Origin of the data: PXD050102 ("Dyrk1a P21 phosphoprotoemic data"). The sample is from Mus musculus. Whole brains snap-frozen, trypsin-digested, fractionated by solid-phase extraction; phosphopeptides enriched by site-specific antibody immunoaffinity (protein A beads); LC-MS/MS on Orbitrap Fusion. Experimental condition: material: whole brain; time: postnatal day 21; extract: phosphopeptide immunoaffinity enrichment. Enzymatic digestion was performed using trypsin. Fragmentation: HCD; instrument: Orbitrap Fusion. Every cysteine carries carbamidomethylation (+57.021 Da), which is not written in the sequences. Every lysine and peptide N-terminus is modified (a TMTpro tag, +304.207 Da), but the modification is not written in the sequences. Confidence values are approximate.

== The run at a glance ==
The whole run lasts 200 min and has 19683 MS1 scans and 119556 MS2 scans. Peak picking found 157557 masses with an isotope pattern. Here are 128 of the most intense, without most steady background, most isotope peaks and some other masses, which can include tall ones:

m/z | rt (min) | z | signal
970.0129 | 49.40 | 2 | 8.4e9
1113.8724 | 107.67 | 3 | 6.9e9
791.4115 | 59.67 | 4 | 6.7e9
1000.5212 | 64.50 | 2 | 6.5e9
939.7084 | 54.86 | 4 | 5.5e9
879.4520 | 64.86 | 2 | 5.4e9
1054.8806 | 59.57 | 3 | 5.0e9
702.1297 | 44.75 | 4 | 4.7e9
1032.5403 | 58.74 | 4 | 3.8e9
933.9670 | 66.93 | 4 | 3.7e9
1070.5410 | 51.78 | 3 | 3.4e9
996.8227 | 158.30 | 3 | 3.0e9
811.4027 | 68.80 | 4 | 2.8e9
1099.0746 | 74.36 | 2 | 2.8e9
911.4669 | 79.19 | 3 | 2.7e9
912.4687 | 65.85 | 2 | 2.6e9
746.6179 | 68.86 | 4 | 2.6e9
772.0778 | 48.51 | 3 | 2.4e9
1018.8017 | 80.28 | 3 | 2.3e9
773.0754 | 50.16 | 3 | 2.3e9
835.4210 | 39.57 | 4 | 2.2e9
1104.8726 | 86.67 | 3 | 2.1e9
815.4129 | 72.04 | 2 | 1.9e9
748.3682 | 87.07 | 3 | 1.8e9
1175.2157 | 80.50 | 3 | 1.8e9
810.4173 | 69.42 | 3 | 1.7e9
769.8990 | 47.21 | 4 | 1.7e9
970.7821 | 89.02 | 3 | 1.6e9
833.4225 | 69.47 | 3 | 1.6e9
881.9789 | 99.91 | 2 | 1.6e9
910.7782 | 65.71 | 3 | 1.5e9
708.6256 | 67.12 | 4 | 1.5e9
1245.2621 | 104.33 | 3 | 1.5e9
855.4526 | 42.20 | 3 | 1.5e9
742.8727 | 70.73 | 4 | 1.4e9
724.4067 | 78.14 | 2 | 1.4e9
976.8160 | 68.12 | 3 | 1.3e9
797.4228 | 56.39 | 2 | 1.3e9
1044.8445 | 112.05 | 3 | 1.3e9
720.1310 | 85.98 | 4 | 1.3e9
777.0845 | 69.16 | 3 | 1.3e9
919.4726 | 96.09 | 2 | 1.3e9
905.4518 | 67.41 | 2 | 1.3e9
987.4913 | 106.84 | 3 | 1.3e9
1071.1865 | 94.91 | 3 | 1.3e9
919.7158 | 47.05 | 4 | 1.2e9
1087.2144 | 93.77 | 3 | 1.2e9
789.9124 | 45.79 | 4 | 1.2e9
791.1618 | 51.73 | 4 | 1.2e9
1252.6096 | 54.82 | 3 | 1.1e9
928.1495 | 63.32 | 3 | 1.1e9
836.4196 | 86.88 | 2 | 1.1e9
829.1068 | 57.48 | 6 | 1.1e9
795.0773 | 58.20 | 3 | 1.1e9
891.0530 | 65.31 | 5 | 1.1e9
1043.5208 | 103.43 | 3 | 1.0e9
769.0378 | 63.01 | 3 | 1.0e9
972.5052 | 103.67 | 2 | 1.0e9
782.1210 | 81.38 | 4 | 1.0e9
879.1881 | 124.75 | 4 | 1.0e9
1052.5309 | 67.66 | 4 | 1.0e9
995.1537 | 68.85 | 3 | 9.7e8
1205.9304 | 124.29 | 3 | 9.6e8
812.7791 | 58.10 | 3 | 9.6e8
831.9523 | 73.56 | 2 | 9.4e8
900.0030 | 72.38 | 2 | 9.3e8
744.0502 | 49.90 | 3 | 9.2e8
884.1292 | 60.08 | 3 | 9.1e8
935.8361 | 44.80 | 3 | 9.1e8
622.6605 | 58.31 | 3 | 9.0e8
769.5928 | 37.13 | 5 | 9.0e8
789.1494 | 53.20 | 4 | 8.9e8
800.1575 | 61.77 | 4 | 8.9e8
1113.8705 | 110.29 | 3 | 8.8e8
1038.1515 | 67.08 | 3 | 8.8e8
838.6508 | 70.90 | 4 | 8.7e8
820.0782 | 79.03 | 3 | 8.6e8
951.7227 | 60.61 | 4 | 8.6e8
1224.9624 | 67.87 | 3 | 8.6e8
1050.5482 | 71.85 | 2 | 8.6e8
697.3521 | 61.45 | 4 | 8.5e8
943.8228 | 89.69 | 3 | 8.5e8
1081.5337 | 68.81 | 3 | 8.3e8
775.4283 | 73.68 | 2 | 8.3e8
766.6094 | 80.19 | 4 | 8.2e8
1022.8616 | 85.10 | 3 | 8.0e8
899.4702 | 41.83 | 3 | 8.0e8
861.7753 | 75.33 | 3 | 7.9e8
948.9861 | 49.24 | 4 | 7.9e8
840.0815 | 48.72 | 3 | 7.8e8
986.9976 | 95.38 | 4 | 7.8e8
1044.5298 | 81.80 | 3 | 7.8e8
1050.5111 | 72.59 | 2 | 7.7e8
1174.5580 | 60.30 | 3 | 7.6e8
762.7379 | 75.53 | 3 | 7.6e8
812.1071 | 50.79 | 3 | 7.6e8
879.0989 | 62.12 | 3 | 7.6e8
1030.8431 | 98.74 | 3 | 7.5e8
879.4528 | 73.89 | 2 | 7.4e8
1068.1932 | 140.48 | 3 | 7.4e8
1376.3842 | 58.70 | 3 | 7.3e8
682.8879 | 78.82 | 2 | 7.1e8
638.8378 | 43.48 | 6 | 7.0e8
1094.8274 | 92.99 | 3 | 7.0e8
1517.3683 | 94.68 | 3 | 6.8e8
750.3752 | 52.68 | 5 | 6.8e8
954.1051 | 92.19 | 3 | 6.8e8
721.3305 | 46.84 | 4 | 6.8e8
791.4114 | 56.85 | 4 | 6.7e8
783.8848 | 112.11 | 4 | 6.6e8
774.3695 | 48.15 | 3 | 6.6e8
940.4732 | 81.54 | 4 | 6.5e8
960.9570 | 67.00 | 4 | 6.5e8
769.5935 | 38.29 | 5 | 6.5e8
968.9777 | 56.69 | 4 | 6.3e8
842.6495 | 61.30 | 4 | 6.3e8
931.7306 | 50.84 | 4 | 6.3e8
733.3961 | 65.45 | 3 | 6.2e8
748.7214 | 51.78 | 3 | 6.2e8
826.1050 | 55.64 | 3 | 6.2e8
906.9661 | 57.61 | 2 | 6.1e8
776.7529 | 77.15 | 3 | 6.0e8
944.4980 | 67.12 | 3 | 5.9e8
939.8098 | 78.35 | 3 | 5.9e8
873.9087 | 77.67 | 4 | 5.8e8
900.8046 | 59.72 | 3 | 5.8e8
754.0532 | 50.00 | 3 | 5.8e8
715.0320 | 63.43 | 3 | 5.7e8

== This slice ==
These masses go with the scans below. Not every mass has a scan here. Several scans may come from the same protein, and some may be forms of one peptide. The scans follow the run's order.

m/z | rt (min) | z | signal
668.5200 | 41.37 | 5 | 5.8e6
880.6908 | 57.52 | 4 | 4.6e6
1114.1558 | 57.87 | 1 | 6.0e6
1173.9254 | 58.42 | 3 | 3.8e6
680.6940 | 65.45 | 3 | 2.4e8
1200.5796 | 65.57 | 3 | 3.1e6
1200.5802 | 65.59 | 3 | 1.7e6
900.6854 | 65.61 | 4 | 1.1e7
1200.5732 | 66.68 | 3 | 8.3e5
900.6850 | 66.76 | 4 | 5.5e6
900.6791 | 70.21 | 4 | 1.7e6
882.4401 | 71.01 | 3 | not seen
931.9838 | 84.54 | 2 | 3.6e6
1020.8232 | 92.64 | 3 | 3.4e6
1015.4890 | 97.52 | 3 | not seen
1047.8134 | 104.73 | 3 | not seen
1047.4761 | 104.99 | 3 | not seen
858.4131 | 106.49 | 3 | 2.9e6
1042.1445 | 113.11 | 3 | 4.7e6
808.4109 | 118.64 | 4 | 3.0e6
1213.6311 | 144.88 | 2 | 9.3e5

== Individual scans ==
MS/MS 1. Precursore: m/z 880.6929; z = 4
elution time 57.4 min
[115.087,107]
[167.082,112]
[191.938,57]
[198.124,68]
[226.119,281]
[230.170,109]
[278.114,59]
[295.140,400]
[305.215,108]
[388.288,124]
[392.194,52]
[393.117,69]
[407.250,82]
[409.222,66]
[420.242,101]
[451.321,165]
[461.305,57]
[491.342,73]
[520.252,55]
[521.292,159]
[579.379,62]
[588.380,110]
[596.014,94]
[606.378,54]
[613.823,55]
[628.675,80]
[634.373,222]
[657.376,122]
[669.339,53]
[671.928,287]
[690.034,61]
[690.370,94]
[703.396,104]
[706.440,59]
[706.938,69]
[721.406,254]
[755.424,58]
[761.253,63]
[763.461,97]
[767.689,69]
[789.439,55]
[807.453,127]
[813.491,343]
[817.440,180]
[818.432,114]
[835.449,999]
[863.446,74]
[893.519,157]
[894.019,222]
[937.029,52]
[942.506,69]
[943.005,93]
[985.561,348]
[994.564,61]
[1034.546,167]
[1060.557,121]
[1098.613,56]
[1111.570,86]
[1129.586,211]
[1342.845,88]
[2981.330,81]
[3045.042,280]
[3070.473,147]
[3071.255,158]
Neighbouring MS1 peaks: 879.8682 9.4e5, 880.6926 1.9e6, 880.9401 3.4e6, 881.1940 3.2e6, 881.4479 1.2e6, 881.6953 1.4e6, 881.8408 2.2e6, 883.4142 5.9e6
Matched peaks:
451.321	y1 +K
588.380	y2 +H
813.491	y4 +PQ
407.250	y4²⁺
1342.845	y6 +PK
671.928	y6²⁺
755.424	y7²⁺ +S[+79.9663]
942.506	y10²⁺ +PYN
628.675	y10³⁺
1034.546	y12²⁺ +PS
690.034	y12³⁺
420.242	b1 +D
521.292	b2 +T
634.373	b3 +L
721.406	b4 +S
835.449	b5 +N
1060.557	b7 +PQ
706.440	y7-H3PO4²⁺
763.461	y8-H3PO4²⁺
893.519	y10-H3PO4²⁺
937.029	y11-H3PO4²⁺
985.561	y12-H3PO4²⁺
703.396	b4-H2O
817.440	b5-H2O
1129.586	b8-H3PO4
606.378	a3
807.453	a5
198.124	internal PQ-CO
226.119	internal PQ
278.114	internal YN
393.117	internal PQS[+79.9663]
305.215	whole tag
690.370	y12³⁺+i
706.938	y7-H3PO4²⁺+i
894.019	y10-H3PO4²⁺+i
943.005	y10²⁺+i
Candidate sequences:
1. DTLSNPQS[+79.9663]PQPSPYNS[+79.9663]PKPQHK [0.99]

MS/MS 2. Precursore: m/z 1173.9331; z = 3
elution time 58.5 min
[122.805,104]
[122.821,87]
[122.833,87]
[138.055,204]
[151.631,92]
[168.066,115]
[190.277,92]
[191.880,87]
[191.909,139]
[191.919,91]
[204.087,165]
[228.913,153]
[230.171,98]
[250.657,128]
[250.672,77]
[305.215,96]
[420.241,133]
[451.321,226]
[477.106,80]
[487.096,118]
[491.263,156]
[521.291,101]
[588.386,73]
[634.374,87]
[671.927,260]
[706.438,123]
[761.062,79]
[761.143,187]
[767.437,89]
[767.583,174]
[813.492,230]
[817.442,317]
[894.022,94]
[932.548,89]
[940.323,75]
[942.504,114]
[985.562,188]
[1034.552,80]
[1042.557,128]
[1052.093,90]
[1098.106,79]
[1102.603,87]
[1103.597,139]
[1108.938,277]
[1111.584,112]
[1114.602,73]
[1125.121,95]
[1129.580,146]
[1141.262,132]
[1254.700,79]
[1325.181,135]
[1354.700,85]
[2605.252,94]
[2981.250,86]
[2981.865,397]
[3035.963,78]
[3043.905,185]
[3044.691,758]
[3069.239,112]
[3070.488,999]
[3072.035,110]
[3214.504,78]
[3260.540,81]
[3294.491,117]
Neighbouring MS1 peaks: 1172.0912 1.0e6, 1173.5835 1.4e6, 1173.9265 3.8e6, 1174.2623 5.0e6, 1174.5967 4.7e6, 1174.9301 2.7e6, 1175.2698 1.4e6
Same neutral mass as scan 1, at another charge. A modification may sit on another residue here, which would move the fragments between the two sites. Recurring here: that scan's b2, b3, y1, y2, y4, y6²⁺, y10²⁺ and y12²⁺.
Matched peaks:
451.321	y1 +K
588.386	y2 +H
813.492	y4 +PQ
671.927	y6²⁺ +PK
942.504	y10²⁺
1034.552	y12²⁺ +PS
420.241	b1 +D
521.291	b2 +T
634.374	b3 +L
706.438	y7-H3PO4²⁺
985.562	y12-H3PO4²⁺
1098.106	y14-H3PO4²⁺
817.442	b5-H3PO4
1042.557	b7-H3PO4
1129.580	b8-H3PO4
1354.700	b10-H3PO4
1141.262	parent-H3PO4³⁺
305.215	whole tag
Candidate sequences:
1. DTLS[+79.9663]NPQSPQPSPYNS[+79.9663]PKPQHK [0.65]
2. DTLSNPQS[+79.9663]PQPSPYNS[+79.9663]PKPQHK [0.25]

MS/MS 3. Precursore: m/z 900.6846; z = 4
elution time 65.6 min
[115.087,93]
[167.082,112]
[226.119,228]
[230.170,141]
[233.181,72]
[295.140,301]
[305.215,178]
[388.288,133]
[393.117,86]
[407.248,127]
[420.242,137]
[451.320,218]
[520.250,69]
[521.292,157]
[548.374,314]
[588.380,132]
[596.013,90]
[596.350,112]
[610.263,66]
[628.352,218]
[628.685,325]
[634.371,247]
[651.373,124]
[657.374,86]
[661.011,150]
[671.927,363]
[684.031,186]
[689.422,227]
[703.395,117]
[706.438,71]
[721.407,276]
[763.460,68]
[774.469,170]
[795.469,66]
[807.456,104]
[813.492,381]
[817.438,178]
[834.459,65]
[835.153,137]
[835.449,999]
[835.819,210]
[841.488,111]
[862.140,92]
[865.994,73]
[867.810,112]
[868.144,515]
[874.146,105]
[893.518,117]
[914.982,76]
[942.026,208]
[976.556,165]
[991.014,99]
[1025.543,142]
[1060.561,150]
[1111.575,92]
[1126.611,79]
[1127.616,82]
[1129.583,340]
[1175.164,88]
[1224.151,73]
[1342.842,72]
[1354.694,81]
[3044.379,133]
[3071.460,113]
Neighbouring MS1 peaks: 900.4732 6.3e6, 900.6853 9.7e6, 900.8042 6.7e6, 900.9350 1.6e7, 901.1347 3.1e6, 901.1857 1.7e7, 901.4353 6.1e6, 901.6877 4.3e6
Against scan 1, the neutral mass is about 79.97 Da heavier. Shared peaks include scan 1's b5, b7, y1, y2, y4, y4²⁺, y6 and y6²⁺.
Matched peaks:
451.320	y1 +K
588.380	y2 +H
813.492	y4 +PQ
407.248	y4²⁺
1342.842	y6 +PK
671.927	y6²⁺
420.242	b1 +D
521.292	b2 +T
634.371	b3 +L
721.407	b4 +S
835.449	b5 +N
1060.561	b7 +PQ
706.438	y7-H3PO4²⁺
763.460	y8-H3PO4²⁺
893.518	y10-H3PO4²⁺
1025.543	y12-H3PO4²⁺
703.395	b4-H2O
817.438	b5-H2O
1129.583	b8-H3PO4
1354.694	b10-H3PO4
807.456	a5
226.119	internal PQ
393.117	internal PQS[+79.9663]
305.215	whole tag
Candidate sequences:
1. DTLSNPQS[+79.9663]PQPS[+79.9663]PYNS[+79.9663]PKPQHK [0.98]

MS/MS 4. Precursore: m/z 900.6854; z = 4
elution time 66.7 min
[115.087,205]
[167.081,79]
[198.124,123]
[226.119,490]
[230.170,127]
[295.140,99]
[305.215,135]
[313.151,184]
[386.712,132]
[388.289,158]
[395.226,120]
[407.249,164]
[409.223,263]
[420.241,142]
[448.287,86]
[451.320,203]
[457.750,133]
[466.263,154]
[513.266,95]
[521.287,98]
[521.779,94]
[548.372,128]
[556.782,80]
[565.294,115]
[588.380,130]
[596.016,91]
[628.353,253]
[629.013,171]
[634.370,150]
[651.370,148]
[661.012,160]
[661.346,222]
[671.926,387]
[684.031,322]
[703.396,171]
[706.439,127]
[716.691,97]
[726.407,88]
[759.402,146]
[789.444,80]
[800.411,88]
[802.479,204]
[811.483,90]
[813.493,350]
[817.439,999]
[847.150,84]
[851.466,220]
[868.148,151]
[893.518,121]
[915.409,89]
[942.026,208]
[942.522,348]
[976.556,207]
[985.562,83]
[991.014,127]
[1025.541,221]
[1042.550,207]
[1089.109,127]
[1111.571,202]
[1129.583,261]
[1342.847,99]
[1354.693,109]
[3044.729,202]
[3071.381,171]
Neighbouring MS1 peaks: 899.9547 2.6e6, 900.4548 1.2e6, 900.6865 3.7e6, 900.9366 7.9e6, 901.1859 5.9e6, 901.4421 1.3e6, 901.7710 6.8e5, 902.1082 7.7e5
Same precursor as scan 3. A modification may sit on another residue here, which would move the fragments between the two sites. The peaks in common include scan 3's b2, b3, y1, y2, y4, y4²⁺, y6 and y6²⁺.
Matched peaks:
451.320	y1 +K
588.380	y2 +H
813.493	y4 +PQ
407.249	y4²⁺
1342.847	y6 +PK
671.926	y6²⁺
448.287	y6³⁺
716.691	y12³⁺
420.241	b1 +D
521.287	b2 +T
634.370	b3 +L
915.409	b5 +S[+79.9663]N
706.439	y7-H3PO4²⁺
893.518	y10-H3PO4²⁺
1025.541	y12-H3PO4²⁺
703.396	b4-H3PO4
817.439	b5-H3PO4
1042.550	b7-H3PO4
1129.583	b8-H3PO4
1354.693	b10-H3PO4
198.124	internal PQ-CO
226.119	internal PQ
295.140	internal PQS-H2O
313.151	internal PQS
305.215	whole tag
Candidate sequences:
1. DTLS[+79.9663]NPQSPQPS[+79.9663]PYNS[+79.9663]PKPQHK [0.98]

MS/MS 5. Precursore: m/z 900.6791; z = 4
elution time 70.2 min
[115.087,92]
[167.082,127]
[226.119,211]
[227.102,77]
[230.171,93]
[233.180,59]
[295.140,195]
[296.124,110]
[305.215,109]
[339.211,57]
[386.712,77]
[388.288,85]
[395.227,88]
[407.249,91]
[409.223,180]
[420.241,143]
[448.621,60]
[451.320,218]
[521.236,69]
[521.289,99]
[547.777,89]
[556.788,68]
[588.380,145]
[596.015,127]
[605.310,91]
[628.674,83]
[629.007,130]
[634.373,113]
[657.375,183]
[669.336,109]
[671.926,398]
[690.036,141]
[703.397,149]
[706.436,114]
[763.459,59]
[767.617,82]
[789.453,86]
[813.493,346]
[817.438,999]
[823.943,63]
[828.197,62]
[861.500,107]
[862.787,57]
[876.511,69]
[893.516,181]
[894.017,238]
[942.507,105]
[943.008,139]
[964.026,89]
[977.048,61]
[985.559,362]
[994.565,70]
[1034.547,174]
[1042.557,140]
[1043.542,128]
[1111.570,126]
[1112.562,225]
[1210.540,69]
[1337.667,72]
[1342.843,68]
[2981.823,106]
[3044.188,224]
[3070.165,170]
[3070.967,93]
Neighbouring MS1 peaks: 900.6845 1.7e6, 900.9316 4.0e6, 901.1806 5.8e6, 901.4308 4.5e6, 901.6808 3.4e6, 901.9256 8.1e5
Same precursor as scan 3, but 5 min later. A modification may sit on another residue here, which would move the fragments between the two sites. The peaks in common include scan 3's b2, b3, y1, y2, y4, y4²⁺, y6 and y6²⁺.
Matched peaks:
451.320	y1 +K
588.380	y2 +H
813.493	y4 +PQ
407.249	y4²⁺
1342.843	y6 +PK
671.926	y6²⁺
942.507	y10²⁺
628.674	y10³⁺
1034.547	y12²⁺ +PS
690.036	y12³⁺
420.241	b1 +D
521.289	b2 +T
634.373	b3 +L
706.436	y7-H3PO4²⁺
763.459	y8-H3PO4²⁺
893.516	y10-H3PO4²⁺
985.559	y12-H3PO4²⁺
703.397	b4-H3PO4
817.438	b5-H3PO4
1042.557	b7-H3PO4
226.119	internal PQ
305.215	whole tag
629.007	y10³⁺+i
894.017	y10-H3PO4²⁺+i
943.008	y10²⁺+i
Candidate sequences:
1. DTLS[+79.9663]NPQS[+79.9663]PQPSPYNS[+79.9663]PKPQHK [0.95]

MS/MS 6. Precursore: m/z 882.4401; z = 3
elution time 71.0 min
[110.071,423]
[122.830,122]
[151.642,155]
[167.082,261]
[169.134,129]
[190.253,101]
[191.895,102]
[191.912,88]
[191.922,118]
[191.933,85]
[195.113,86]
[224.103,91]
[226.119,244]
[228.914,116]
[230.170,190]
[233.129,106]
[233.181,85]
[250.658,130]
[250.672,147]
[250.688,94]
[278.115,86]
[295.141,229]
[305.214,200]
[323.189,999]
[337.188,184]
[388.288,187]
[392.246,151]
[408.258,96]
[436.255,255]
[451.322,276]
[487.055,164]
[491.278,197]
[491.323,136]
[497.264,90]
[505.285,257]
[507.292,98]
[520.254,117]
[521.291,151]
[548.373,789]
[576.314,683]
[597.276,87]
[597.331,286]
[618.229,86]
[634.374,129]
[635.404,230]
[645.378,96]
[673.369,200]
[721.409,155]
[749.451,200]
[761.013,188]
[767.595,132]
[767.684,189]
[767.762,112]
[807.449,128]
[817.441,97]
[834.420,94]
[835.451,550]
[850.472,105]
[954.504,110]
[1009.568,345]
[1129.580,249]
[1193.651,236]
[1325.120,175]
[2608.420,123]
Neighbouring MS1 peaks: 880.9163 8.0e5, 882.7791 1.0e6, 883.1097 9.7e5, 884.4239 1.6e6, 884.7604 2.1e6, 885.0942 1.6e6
Compared with scan 1, the neutral mass is about 874.44 Da lighter. Shared peaks include that scan's b2, b3, b4, b5 and y1. Shifted by that mass, divided by the ion's charge: that scan's y10²⁺ to 505.285 (y6²⁺ here), y12²⁺ to 597.331 (y8²⁺ here).
Matched peaks:
451.322	y1 +K
548.373	y2 +P
635.404	y3 +S
749.451	y4 +N
1009.568	y6 +PY
505.285	y6²⁺
1193.651	y8 +PS
597.331	y8²⁺
521.291	b2 +DT
634.374	b3 +L
721.409	b4 +S
835.451	b5 +N
817.441	b5-H2O
1129.580	b8-H3PO4
392.246	a1
618.229	internal PQS[+79.9663]PQ
305.214	whole tag
Candidate sequences:
1. DTLSNPQS[+79.9663]PQPSPYNSPK [0.99]

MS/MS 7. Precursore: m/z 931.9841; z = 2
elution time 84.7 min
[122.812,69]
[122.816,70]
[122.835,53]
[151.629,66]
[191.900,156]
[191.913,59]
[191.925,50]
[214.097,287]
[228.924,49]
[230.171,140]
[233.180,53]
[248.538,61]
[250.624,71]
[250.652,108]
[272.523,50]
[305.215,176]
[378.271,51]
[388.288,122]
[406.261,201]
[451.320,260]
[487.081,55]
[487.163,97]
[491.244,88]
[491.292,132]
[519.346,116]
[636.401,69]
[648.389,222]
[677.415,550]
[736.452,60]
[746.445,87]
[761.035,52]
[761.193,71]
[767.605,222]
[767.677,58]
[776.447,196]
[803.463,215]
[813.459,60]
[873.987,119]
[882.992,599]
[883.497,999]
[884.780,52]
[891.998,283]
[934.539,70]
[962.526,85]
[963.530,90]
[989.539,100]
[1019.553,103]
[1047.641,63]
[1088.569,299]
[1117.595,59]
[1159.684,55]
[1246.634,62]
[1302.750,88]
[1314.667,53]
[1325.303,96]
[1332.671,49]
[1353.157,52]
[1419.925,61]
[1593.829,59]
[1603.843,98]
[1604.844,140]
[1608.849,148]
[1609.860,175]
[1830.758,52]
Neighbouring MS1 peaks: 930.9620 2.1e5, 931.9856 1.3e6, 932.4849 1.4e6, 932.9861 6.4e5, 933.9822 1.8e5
Matched peaks:
451.320	y1 +K
677.415	y3 +PE
406.261	b1 +T
519.346	b2 +I
648.389	b3 +E
776.447	b4 +Q
962.526	b5 +W
1019.553	b6 +G
803.463	y5-H3PO4
989.539	y6-H3PO4
1117.595	y7-H3PO4
1246.634	y8-H3PO4
1088.569	b7-H3PO4
1314.667	b9-H3PO4
378.271	a1
882.992	parent-H3PO4²⁺
305.215	whole tag
883.497	parent-H3PO4²⁺+i
963.530	b5+i
Candidate sequences:
1. TIEQWGS[+79.9663]PEK [0.99]

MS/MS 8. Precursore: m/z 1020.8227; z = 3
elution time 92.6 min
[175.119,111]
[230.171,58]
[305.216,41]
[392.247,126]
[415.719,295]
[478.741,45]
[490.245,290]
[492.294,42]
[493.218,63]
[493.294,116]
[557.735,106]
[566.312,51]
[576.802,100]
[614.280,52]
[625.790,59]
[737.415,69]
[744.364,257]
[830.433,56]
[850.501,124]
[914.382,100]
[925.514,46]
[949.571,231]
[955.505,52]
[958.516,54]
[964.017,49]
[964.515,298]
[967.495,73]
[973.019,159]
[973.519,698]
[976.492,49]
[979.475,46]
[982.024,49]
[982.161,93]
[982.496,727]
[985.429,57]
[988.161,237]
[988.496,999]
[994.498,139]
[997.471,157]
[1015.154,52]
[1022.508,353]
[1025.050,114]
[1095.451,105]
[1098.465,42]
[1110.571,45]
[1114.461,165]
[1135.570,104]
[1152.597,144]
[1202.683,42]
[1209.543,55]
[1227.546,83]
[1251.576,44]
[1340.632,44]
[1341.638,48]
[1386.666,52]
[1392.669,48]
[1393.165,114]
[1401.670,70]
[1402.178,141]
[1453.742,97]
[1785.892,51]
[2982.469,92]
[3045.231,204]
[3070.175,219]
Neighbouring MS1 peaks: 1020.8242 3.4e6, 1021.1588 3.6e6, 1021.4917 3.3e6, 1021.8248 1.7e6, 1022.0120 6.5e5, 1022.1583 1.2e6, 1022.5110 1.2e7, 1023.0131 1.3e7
Matched peaks:
175.119	y1 +R
490.245	y4 +PMS
830.433	y7 +PSR
415.719	y7²⁺
392.247	b1 +S
566.312	b3 +SS
1098.465	b8
478.741	y9-H3PO4²⁺
988.161	parent-H3PO4³⁺
1015.154	parent-NH3³⁺
305.216	whole tag
Candidate sequences:
1. SSSCGDAELLGQATLP[+15.9949]VGS[+79.9663]PSRPMSR [0.75]
2. SSSCGDAELLGQATLPVGS[+79.9663]PSRPM[+15.9949]SR [0.10]
3. none of these [0.15]

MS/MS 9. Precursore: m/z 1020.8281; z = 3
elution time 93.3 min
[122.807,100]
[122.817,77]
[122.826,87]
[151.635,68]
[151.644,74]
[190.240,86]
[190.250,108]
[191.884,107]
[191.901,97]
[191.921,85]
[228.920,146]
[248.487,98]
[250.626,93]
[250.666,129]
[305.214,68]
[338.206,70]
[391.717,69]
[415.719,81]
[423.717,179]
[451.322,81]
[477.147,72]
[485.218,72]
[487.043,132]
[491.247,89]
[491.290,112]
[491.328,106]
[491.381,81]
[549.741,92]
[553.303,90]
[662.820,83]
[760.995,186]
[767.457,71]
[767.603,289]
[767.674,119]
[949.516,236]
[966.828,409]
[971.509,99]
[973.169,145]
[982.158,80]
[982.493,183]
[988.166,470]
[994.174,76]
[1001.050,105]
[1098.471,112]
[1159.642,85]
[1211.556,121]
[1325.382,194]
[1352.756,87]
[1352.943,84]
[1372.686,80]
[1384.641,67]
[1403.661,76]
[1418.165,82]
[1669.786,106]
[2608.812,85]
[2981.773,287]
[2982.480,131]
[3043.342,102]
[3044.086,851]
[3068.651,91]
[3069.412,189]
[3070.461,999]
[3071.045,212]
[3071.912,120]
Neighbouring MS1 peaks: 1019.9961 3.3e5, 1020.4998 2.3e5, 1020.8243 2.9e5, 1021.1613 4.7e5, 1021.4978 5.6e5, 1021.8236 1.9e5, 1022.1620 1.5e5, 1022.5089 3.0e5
Matched peaks:
423.717	y7²⁺
1098.471	b8
1211.556	b9 +L
391.717	y7-CH4SO²⁺
988.166	parent-H3PO4³⁺
305.214	whole tag
Candidate sequences:
1. SSSCGDAELLGQATLPVGS[+79.9663]PSRPM[+15.9949]SR [0.55]
2. none of these [0.45]

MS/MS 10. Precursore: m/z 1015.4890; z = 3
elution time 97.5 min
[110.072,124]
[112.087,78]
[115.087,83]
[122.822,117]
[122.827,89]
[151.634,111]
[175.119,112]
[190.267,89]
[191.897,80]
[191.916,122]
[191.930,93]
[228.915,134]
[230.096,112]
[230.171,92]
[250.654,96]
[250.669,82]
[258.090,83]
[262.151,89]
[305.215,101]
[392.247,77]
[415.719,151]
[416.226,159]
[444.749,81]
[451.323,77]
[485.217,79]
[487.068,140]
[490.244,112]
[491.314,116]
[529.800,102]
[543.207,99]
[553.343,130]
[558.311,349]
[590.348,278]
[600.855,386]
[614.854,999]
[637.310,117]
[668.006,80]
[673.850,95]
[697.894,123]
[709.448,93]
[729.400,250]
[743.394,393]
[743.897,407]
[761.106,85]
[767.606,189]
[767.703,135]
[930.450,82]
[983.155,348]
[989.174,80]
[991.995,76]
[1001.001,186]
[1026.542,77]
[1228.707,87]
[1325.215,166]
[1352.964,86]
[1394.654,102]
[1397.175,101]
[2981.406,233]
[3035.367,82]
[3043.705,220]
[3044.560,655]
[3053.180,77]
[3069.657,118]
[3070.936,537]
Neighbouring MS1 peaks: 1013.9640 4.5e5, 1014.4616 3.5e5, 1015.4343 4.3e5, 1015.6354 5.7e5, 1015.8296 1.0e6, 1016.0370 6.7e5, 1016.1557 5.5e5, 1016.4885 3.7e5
Matched peaks:
175.119	y1 +R
262.151	y2 +S
490.244	y4 +PM
415.719	y7²⁺ +PSR
392.247	b1 +S
112.087	immonium R-NH3
305.215	whole tag
Candidate sequences:
1. SSSCGDAELLGQATLPVGS[+79.9663]PSRPMSR [0.35]
2. SS[+79.9663]SCGDAELLGQATLPVGSPSRPMSR [0.10]
3. SSS[+79.9663]CGDAELLGQATLPVGSPSRPMSR [0.05]
4. none of these [0.50]

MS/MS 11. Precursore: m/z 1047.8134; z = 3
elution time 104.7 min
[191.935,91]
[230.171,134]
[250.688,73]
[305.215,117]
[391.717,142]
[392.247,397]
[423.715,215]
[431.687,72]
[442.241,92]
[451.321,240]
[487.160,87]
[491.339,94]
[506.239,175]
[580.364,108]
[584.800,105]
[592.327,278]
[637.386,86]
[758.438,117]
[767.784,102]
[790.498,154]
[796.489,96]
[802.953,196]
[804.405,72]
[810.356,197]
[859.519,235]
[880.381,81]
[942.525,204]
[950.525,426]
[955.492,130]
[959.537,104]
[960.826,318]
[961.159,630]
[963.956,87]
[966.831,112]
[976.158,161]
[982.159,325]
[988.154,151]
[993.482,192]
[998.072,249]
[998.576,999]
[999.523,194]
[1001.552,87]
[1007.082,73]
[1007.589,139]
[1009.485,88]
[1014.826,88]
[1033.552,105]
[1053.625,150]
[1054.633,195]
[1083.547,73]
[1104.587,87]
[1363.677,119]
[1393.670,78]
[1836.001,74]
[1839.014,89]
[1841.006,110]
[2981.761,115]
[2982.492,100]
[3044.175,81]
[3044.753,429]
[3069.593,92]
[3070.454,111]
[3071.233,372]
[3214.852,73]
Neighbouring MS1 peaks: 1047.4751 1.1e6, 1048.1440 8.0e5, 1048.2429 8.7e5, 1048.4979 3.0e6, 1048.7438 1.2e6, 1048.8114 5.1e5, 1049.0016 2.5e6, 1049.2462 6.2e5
Matched peaks:
506.239	y4
423.715	y7²⁺ +PSR
392.247	b1 +S
442.241	y4-CH4SO
391.717	y7-CH4SO²⁺
584.800	y11-H3PO4²⁺
880.381	b6-H3PO4
1014.826	parent-H3PO4³⁺
305.215	whole tag
Candidate sequences:
1. SSS[+79.9663]CGDAELLGQATLPVGS[+79.9663]PSRPM[+15.9949]SR isolated at M+1 [0.30]
2. SS[+79.9663]SCGDAELLGQATLPVGS[+79.9663]PSRPM[+15.9949]SR isolated at M+1 [0.20]
3. S[+79.9663]SSCGDAELLGQATLPVGS[+79.9663]PSRPM[+15.9949]SR isolated at M+1 [0.05]
4. none of these [0.45]

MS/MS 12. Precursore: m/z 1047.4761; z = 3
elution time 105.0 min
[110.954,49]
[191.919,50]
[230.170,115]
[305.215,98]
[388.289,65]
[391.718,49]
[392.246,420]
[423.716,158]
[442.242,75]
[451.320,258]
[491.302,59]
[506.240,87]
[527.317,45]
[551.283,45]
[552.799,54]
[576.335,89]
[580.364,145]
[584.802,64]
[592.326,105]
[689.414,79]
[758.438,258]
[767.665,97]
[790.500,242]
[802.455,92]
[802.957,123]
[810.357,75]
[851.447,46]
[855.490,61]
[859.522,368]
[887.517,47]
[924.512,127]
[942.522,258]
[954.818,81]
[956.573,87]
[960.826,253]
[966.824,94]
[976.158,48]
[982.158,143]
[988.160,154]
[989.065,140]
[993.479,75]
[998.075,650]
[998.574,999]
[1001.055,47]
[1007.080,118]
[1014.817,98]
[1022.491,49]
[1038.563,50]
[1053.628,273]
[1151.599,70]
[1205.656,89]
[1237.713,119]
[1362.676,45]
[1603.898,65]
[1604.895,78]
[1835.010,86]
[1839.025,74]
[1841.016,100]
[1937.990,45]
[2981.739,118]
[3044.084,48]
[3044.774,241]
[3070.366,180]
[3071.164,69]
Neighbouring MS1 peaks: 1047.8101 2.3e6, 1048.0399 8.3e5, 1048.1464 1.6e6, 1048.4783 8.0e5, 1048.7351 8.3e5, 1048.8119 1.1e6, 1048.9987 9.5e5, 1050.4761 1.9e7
Matched peaks:
506.240	y4
423.716	y7²⁺ +PSR
392.246	b1 +S
442.242	y4-CH4SO
391.718	y7-CH4SO²⁺
584.802	y11-H3PO4²⁺
1014.817	parent-H3PO4³⁺
305.215	whole tag
Candidate sequences:
1. SSS[+79.9663]CGDAELLGQATLPVGS[+79.9663]PSRPM[+15.9949]SR [0.25]
2. SS[+79.9663]SCGDAELLGQATLPVGS[+79.9663]PSRPM[+15.9949]SR [0.20]
3. S[+79.9663]SSCGDAELLGQATLPVGS[+79.9663]PSRPM[+15.9949]SR [0.05]
4. none of these [0.50]

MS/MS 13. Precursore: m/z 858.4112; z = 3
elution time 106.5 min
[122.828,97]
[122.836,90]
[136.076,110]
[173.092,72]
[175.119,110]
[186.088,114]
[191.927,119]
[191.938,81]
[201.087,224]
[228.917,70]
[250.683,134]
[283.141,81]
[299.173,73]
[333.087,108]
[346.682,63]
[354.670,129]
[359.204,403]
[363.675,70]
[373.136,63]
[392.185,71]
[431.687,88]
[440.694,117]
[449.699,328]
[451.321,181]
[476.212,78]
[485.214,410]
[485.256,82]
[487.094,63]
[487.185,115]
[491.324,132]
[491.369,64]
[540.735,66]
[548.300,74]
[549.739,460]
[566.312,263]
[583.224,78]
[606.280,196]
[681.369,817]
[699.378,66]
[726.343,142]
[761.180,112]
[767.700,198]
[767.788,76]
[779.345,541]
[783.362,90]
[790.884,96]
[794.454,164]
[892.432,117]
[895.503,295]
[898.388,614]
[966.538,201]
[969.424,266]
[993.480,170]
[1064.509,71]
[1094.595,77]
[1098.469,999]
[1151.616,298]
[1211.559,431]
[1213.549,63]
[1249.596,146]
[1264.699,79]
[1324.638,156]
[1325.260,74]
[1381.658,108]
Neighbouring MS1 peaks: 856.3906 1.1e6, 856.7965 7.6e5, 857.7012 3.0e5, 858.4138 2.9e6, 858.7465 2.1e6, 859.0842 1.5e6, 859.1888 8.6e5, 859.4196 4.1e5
Matched peaks:
175.119	y1 +R
359.204	y3 +PS
583.224	y5 +GS[+79.9663]
779.345	y7 +PV
892.432	y8 +L
993.480	y9 +T
1064.509	y10 +A
1249.596	y12 +GQ
566.312	b3 +SSS
726.343	b4 +C
783.362	b5 +G
898.388	b6 +D
969.424	b7 +A
1098.469	b8 +E
1211.559	b9 +L
1324.638	b10 +L
1381.658	b11 +G
681.369	y7-H3PO4
794.454	y8-H3PO4
895.503	y9-H3PO4
966.538	y10-H3PO4
1094.595	y11-H3PO4
1151.616	y12-H3PO4
1264.699	y13-H3PO4
548.300	b3-H2O
173.092	internal AT
186.088	internal GQ
201.087	internal AE
299.173	internal LGQ
333.087	internal CGD
373.136	internal GDAE
Candidate sequences:
1. SSSCGDAELLGQATLPVGS[+79.9663]PSR [0.99]

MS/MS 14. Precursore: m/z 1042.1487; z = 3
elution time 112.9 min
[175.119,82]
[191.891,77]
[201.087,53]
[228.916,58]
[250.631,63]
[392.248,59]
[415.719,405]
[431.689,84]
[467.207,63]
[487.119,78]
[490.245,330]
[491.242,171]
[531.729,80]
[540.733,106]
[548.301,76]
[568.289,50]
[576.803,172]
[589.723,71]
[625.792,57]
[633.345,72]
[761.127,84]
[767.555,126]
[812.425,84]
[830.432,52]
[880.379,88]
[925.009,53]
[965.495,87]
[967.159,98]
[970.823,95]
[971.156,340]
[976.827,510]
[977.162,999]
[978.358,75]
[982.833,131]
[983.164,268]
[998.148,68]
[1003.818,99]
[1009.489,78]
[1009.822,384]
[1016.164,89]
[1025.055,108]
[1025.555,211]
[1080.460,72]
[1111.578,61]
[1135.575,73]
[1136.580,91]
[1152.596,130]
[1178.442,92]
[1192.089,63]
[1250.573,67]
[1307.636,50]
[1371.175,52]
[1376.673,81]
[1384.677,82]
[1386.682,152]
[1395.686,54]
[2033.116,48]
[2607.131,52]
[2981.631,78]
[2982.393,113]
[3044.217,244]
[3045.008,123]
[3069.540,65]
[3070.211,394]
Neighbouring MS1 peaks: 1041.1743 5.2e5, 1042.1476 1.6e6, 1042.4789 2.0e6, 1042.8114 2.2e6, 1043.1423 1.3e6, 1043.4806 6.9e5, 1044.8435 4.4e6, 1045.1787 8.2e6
Matched peaks:
175.119	y1 +R
490.245	y4 +PMS
830.432	y7 +PSR
415.719	y7²⁺
1250.573	y11
625.792	y11²⁺
392.248	b1 +S
978.358	b6
1178.442	b8 +AE
812.425	y7-H2O
1152.596	y11-H3PO4
576.803	y11-H3PO4²⁺
633.345	y12-H3PO4²⁺
925.009	y18-H3PO4²⁺
965.495	y18-NH3²⁺
1025.055	y20-H3PO4²⁺
548.301	b3-H3PO4
880.379	b6-H3PO4
1080.460	b8-H3PO4
1009.489	parent-H3PO4³⁺
1025.555	y20-H3PO4²⁺+i
Candidate sequences:
1. SSS[+79.9663]CGDAELLGQATLPVGS[+79.9663]PSRPMSR [0.45]
2. SS[+79.9663]SCGDAELLGQATLPVGS[+79.9663]PSRPMSR [0.40]
3. S[+79.9663]SSCGDAELLGQATLPVGS[+79.9663]PSRPMSR [0.05]

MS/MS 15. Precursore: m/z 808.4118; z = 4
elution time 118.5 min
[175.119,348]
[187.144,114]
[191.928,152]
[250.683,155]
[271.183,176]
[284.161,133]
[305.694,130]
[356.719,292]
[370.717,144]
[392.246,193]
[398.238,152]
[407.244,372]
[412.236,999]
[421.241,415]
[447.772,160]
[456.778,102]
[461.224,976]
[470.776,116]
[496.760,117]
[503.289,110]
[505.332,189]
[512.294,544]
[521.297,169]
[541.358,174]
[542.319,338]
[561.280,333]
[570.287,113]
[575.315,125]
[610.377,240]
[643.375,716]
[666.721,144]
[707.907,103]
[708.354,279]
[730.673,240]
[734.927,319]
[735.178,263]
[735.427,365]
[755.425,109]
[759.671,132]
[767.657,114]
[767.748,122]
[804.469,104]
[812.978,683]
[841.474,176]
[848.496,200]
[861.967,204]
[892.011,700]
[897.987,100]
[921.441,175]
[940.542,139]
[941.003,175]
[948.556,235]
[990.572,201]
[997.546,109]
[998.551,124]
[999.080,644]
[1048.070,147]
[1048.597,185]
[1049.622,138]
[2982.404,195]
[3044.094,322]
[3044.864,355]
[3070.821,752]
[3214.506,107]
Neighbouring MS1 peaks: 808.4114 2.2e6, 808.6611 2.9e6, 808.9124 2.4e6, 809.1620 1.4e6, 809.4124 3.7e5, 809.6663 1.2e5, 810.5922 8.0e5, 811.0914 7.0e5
Matched peaks:
175.119	y1 +R
541.358	y4 +PIR
271.183	y4²⁺
708.354	y5 +S[+79.9663]
861.967	y12²⁺
941.003	y14²⁺ +SA
997.546	y15²⁺ +L
1048.070	y16²⁺ +T
392.246	b1 +S
505.332	b2 +L
610.377	y5-H3PO4
305.694	y5-H3PO4²⁺
707.907	y10-H3PO4²⁺
812.978	y12-H3PO4²⁺
848.496	y13-H3PO4²⁺
892.011	y14-H3PO4²⁺
948.556	y15-H3PO4²⁺
999.080	y16-H3PO4²⁺
Candidate sequences:
1. SLS[+79.9663]S[+79.9663]PTVTLSAPLEGAKDS[+79.9663]PIRR [0.80]
2. SLSS[+79.9663]PT[+79.9663]VTLSAPLEGAKDS[+79.9663]PIRR [0.15]

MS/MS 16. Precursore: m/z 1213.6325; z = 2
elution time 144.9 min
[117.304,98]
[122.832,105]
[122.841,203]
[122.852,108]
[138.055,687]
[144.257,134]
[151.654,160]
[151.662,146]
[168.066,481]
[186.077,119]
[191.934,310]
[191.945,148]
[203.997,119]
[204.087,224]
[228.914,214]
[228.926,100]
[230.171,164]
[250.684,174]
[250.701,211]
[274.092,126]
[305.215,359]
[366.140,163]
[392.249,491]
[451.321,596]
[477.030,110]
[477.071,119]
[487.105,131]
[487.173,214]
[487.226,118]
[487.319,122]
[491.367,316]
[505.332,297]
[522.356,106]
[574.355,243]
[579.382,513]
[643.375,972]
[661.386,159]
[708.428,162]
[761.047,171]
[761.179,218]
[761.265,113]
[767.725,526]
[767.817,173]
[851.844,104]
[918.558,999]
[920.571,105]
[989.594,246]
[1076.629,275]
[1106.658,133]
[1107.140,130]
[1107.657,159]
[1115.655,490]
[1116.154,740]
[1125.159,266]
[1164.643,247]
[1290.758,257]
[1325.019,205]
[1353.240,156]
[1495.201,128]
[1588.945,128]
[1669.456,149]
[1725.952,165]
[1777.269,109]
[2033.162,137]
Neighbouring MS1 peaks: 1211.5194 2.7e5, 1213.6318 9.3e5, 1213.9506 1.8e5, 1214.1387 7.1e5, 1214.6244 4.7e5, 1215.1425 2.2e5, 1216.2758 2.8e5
Matched peaks:
451.321	y1 +K
522.356	y2 +A
579.382	y3 +G
708.428	y4 +E
918.558	y6 +PL
989.594	y7 +A
1076.629	y8 +S
1290.758	y10 +TL
392.249	b1 +S
505.332	b2 +L
487.319	b2-H2O
574.355	b3-H3PO4
661.386	b4-H3PO4
1164.643	parent-H3PO4²⁺
305.215	whole tag
Candidate sequences:
1. SLS[+79.9663]SPT[+79.9663]VTLSAPLEGAK [0.45]
2. SLSS[+79.9663]PT[+79.9663]VTLSAPLEGAK [0.35]
3. SLS[+79.9663]S[+79.9663]PTVTLSAPLEGAK [0.10]

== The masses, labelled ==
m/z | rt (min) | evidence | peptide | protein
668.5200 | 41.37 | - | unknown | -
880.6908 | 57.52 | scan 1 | DTLSNPQS[+79.9663]PQPSPYNS[+79.9663]PKPQHK | Nedd4l
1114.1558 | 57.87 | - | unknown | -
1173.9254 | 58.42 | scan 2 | DTLS[+79.9663]NPQSPQPSPYNS[+79.9663]PKPQHK (site uncertain) | Nedd4l
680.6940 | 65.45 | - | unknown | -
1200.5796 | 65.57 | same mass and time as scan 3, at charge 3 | DTLSNPQS[+79.9663]PQPS[+79.9663]PYNS[+79.9663]PKPQHK | Nedd4l
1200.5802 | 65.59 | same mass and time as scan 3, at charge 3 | DTLSNPQS[+79.9663]PQPS[+79.9663]PYNS[+79.9663]PKPQHK | Nedd4l
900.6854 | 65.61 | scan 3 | DTLSNPQS[+79.9663]PQPS[+79.9663]PYNS[+79.9663]PKPQHK | Nedd4l
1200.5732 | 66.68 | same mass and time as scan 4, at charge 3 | DTLS[+79.9663]NPQSPQPS[+79.9663]PYNS[+79.9663]PKPQHK | Nedd4l
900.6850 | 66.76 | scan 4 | DTLS[+79.9663]NPQSPQPS[+79.9663]PYNS[+79.9663]PKPQHK | Nedd4l
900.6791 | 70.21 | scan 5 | DTLS[+79.9663]NPQS[+79.9663]PQPSPYNS[+79.9663]PKPQHK | Nedd4l
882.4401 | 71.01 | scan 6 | DTLSNPQS[+79.9663]PQPSPYNSPK | Nedd4l
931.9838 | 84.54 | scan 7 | TIEQWGS[+79.9663]PEK | Nedd4l
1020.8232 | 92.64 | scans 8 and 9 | SSSCGDAELLGQATLP[+15.9949]VGS[+79.9663]PSRPMSR (uncertain) | C2cd2l, if the peptide is right
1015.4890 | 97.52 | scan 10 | SSSCGDAELLGQATLPVGS[+79.9663]PSRPMSR (only a guess) | C2cd2l, if the peptide is right
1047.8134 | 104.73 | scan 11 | SSS[+79.9663]CGDAELLGQATLPVGS[+79.9663]PSRPM[+15.9949]SR isolated at M+1 (only a guess) | C2cd2l, if the peptide is right
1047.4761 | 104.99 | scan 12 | SSS[+79.9663]CGDAELLGQATLPVGS[+79.9663]PSRPM[+15.9949]SR (only a guess) | C2cd2l, if the peptide is right
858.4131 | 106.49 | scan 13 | SSSCGDAELLGQATLPVGS[+79.9663]PSR | C2cd2l
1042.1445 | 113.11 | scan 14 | SSS[+79.9663]CGDAELLGQATLPVGS[+79.9663]PSRPMSR (site uncertain) | C2cd2l
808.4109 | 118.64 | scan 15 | SLS[+79.9663]S[+79.9663]PTVTLSAPLEGAKDS[+79.9663]PIRR (site uncertain) | Nedd4l
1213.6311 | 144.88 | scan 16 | SLS[+79.9663]SPT[+79.9663]VTLSAPLEGAK (site uncertain) | Nedd4l

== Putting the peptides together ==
- Scans 1, 2, 3, 4, 5, 6, 7, 15 and 16: 5 peptides of E3 ubiquitin-protein ligase NEDD4-like (Nedd4l, Q8CFI0). These scans cover residues 475-497, 501-522 and 955-964 of its 1004 residues.
- Scans 13 and 14: 2 peptides of Phospholipid transfer protein C2CD2L (C2cd2l, Q80X80). These scans cover residues 356-381 of its 706 residues. Scans 8, 9, 10, 11 and 12 may belong here too.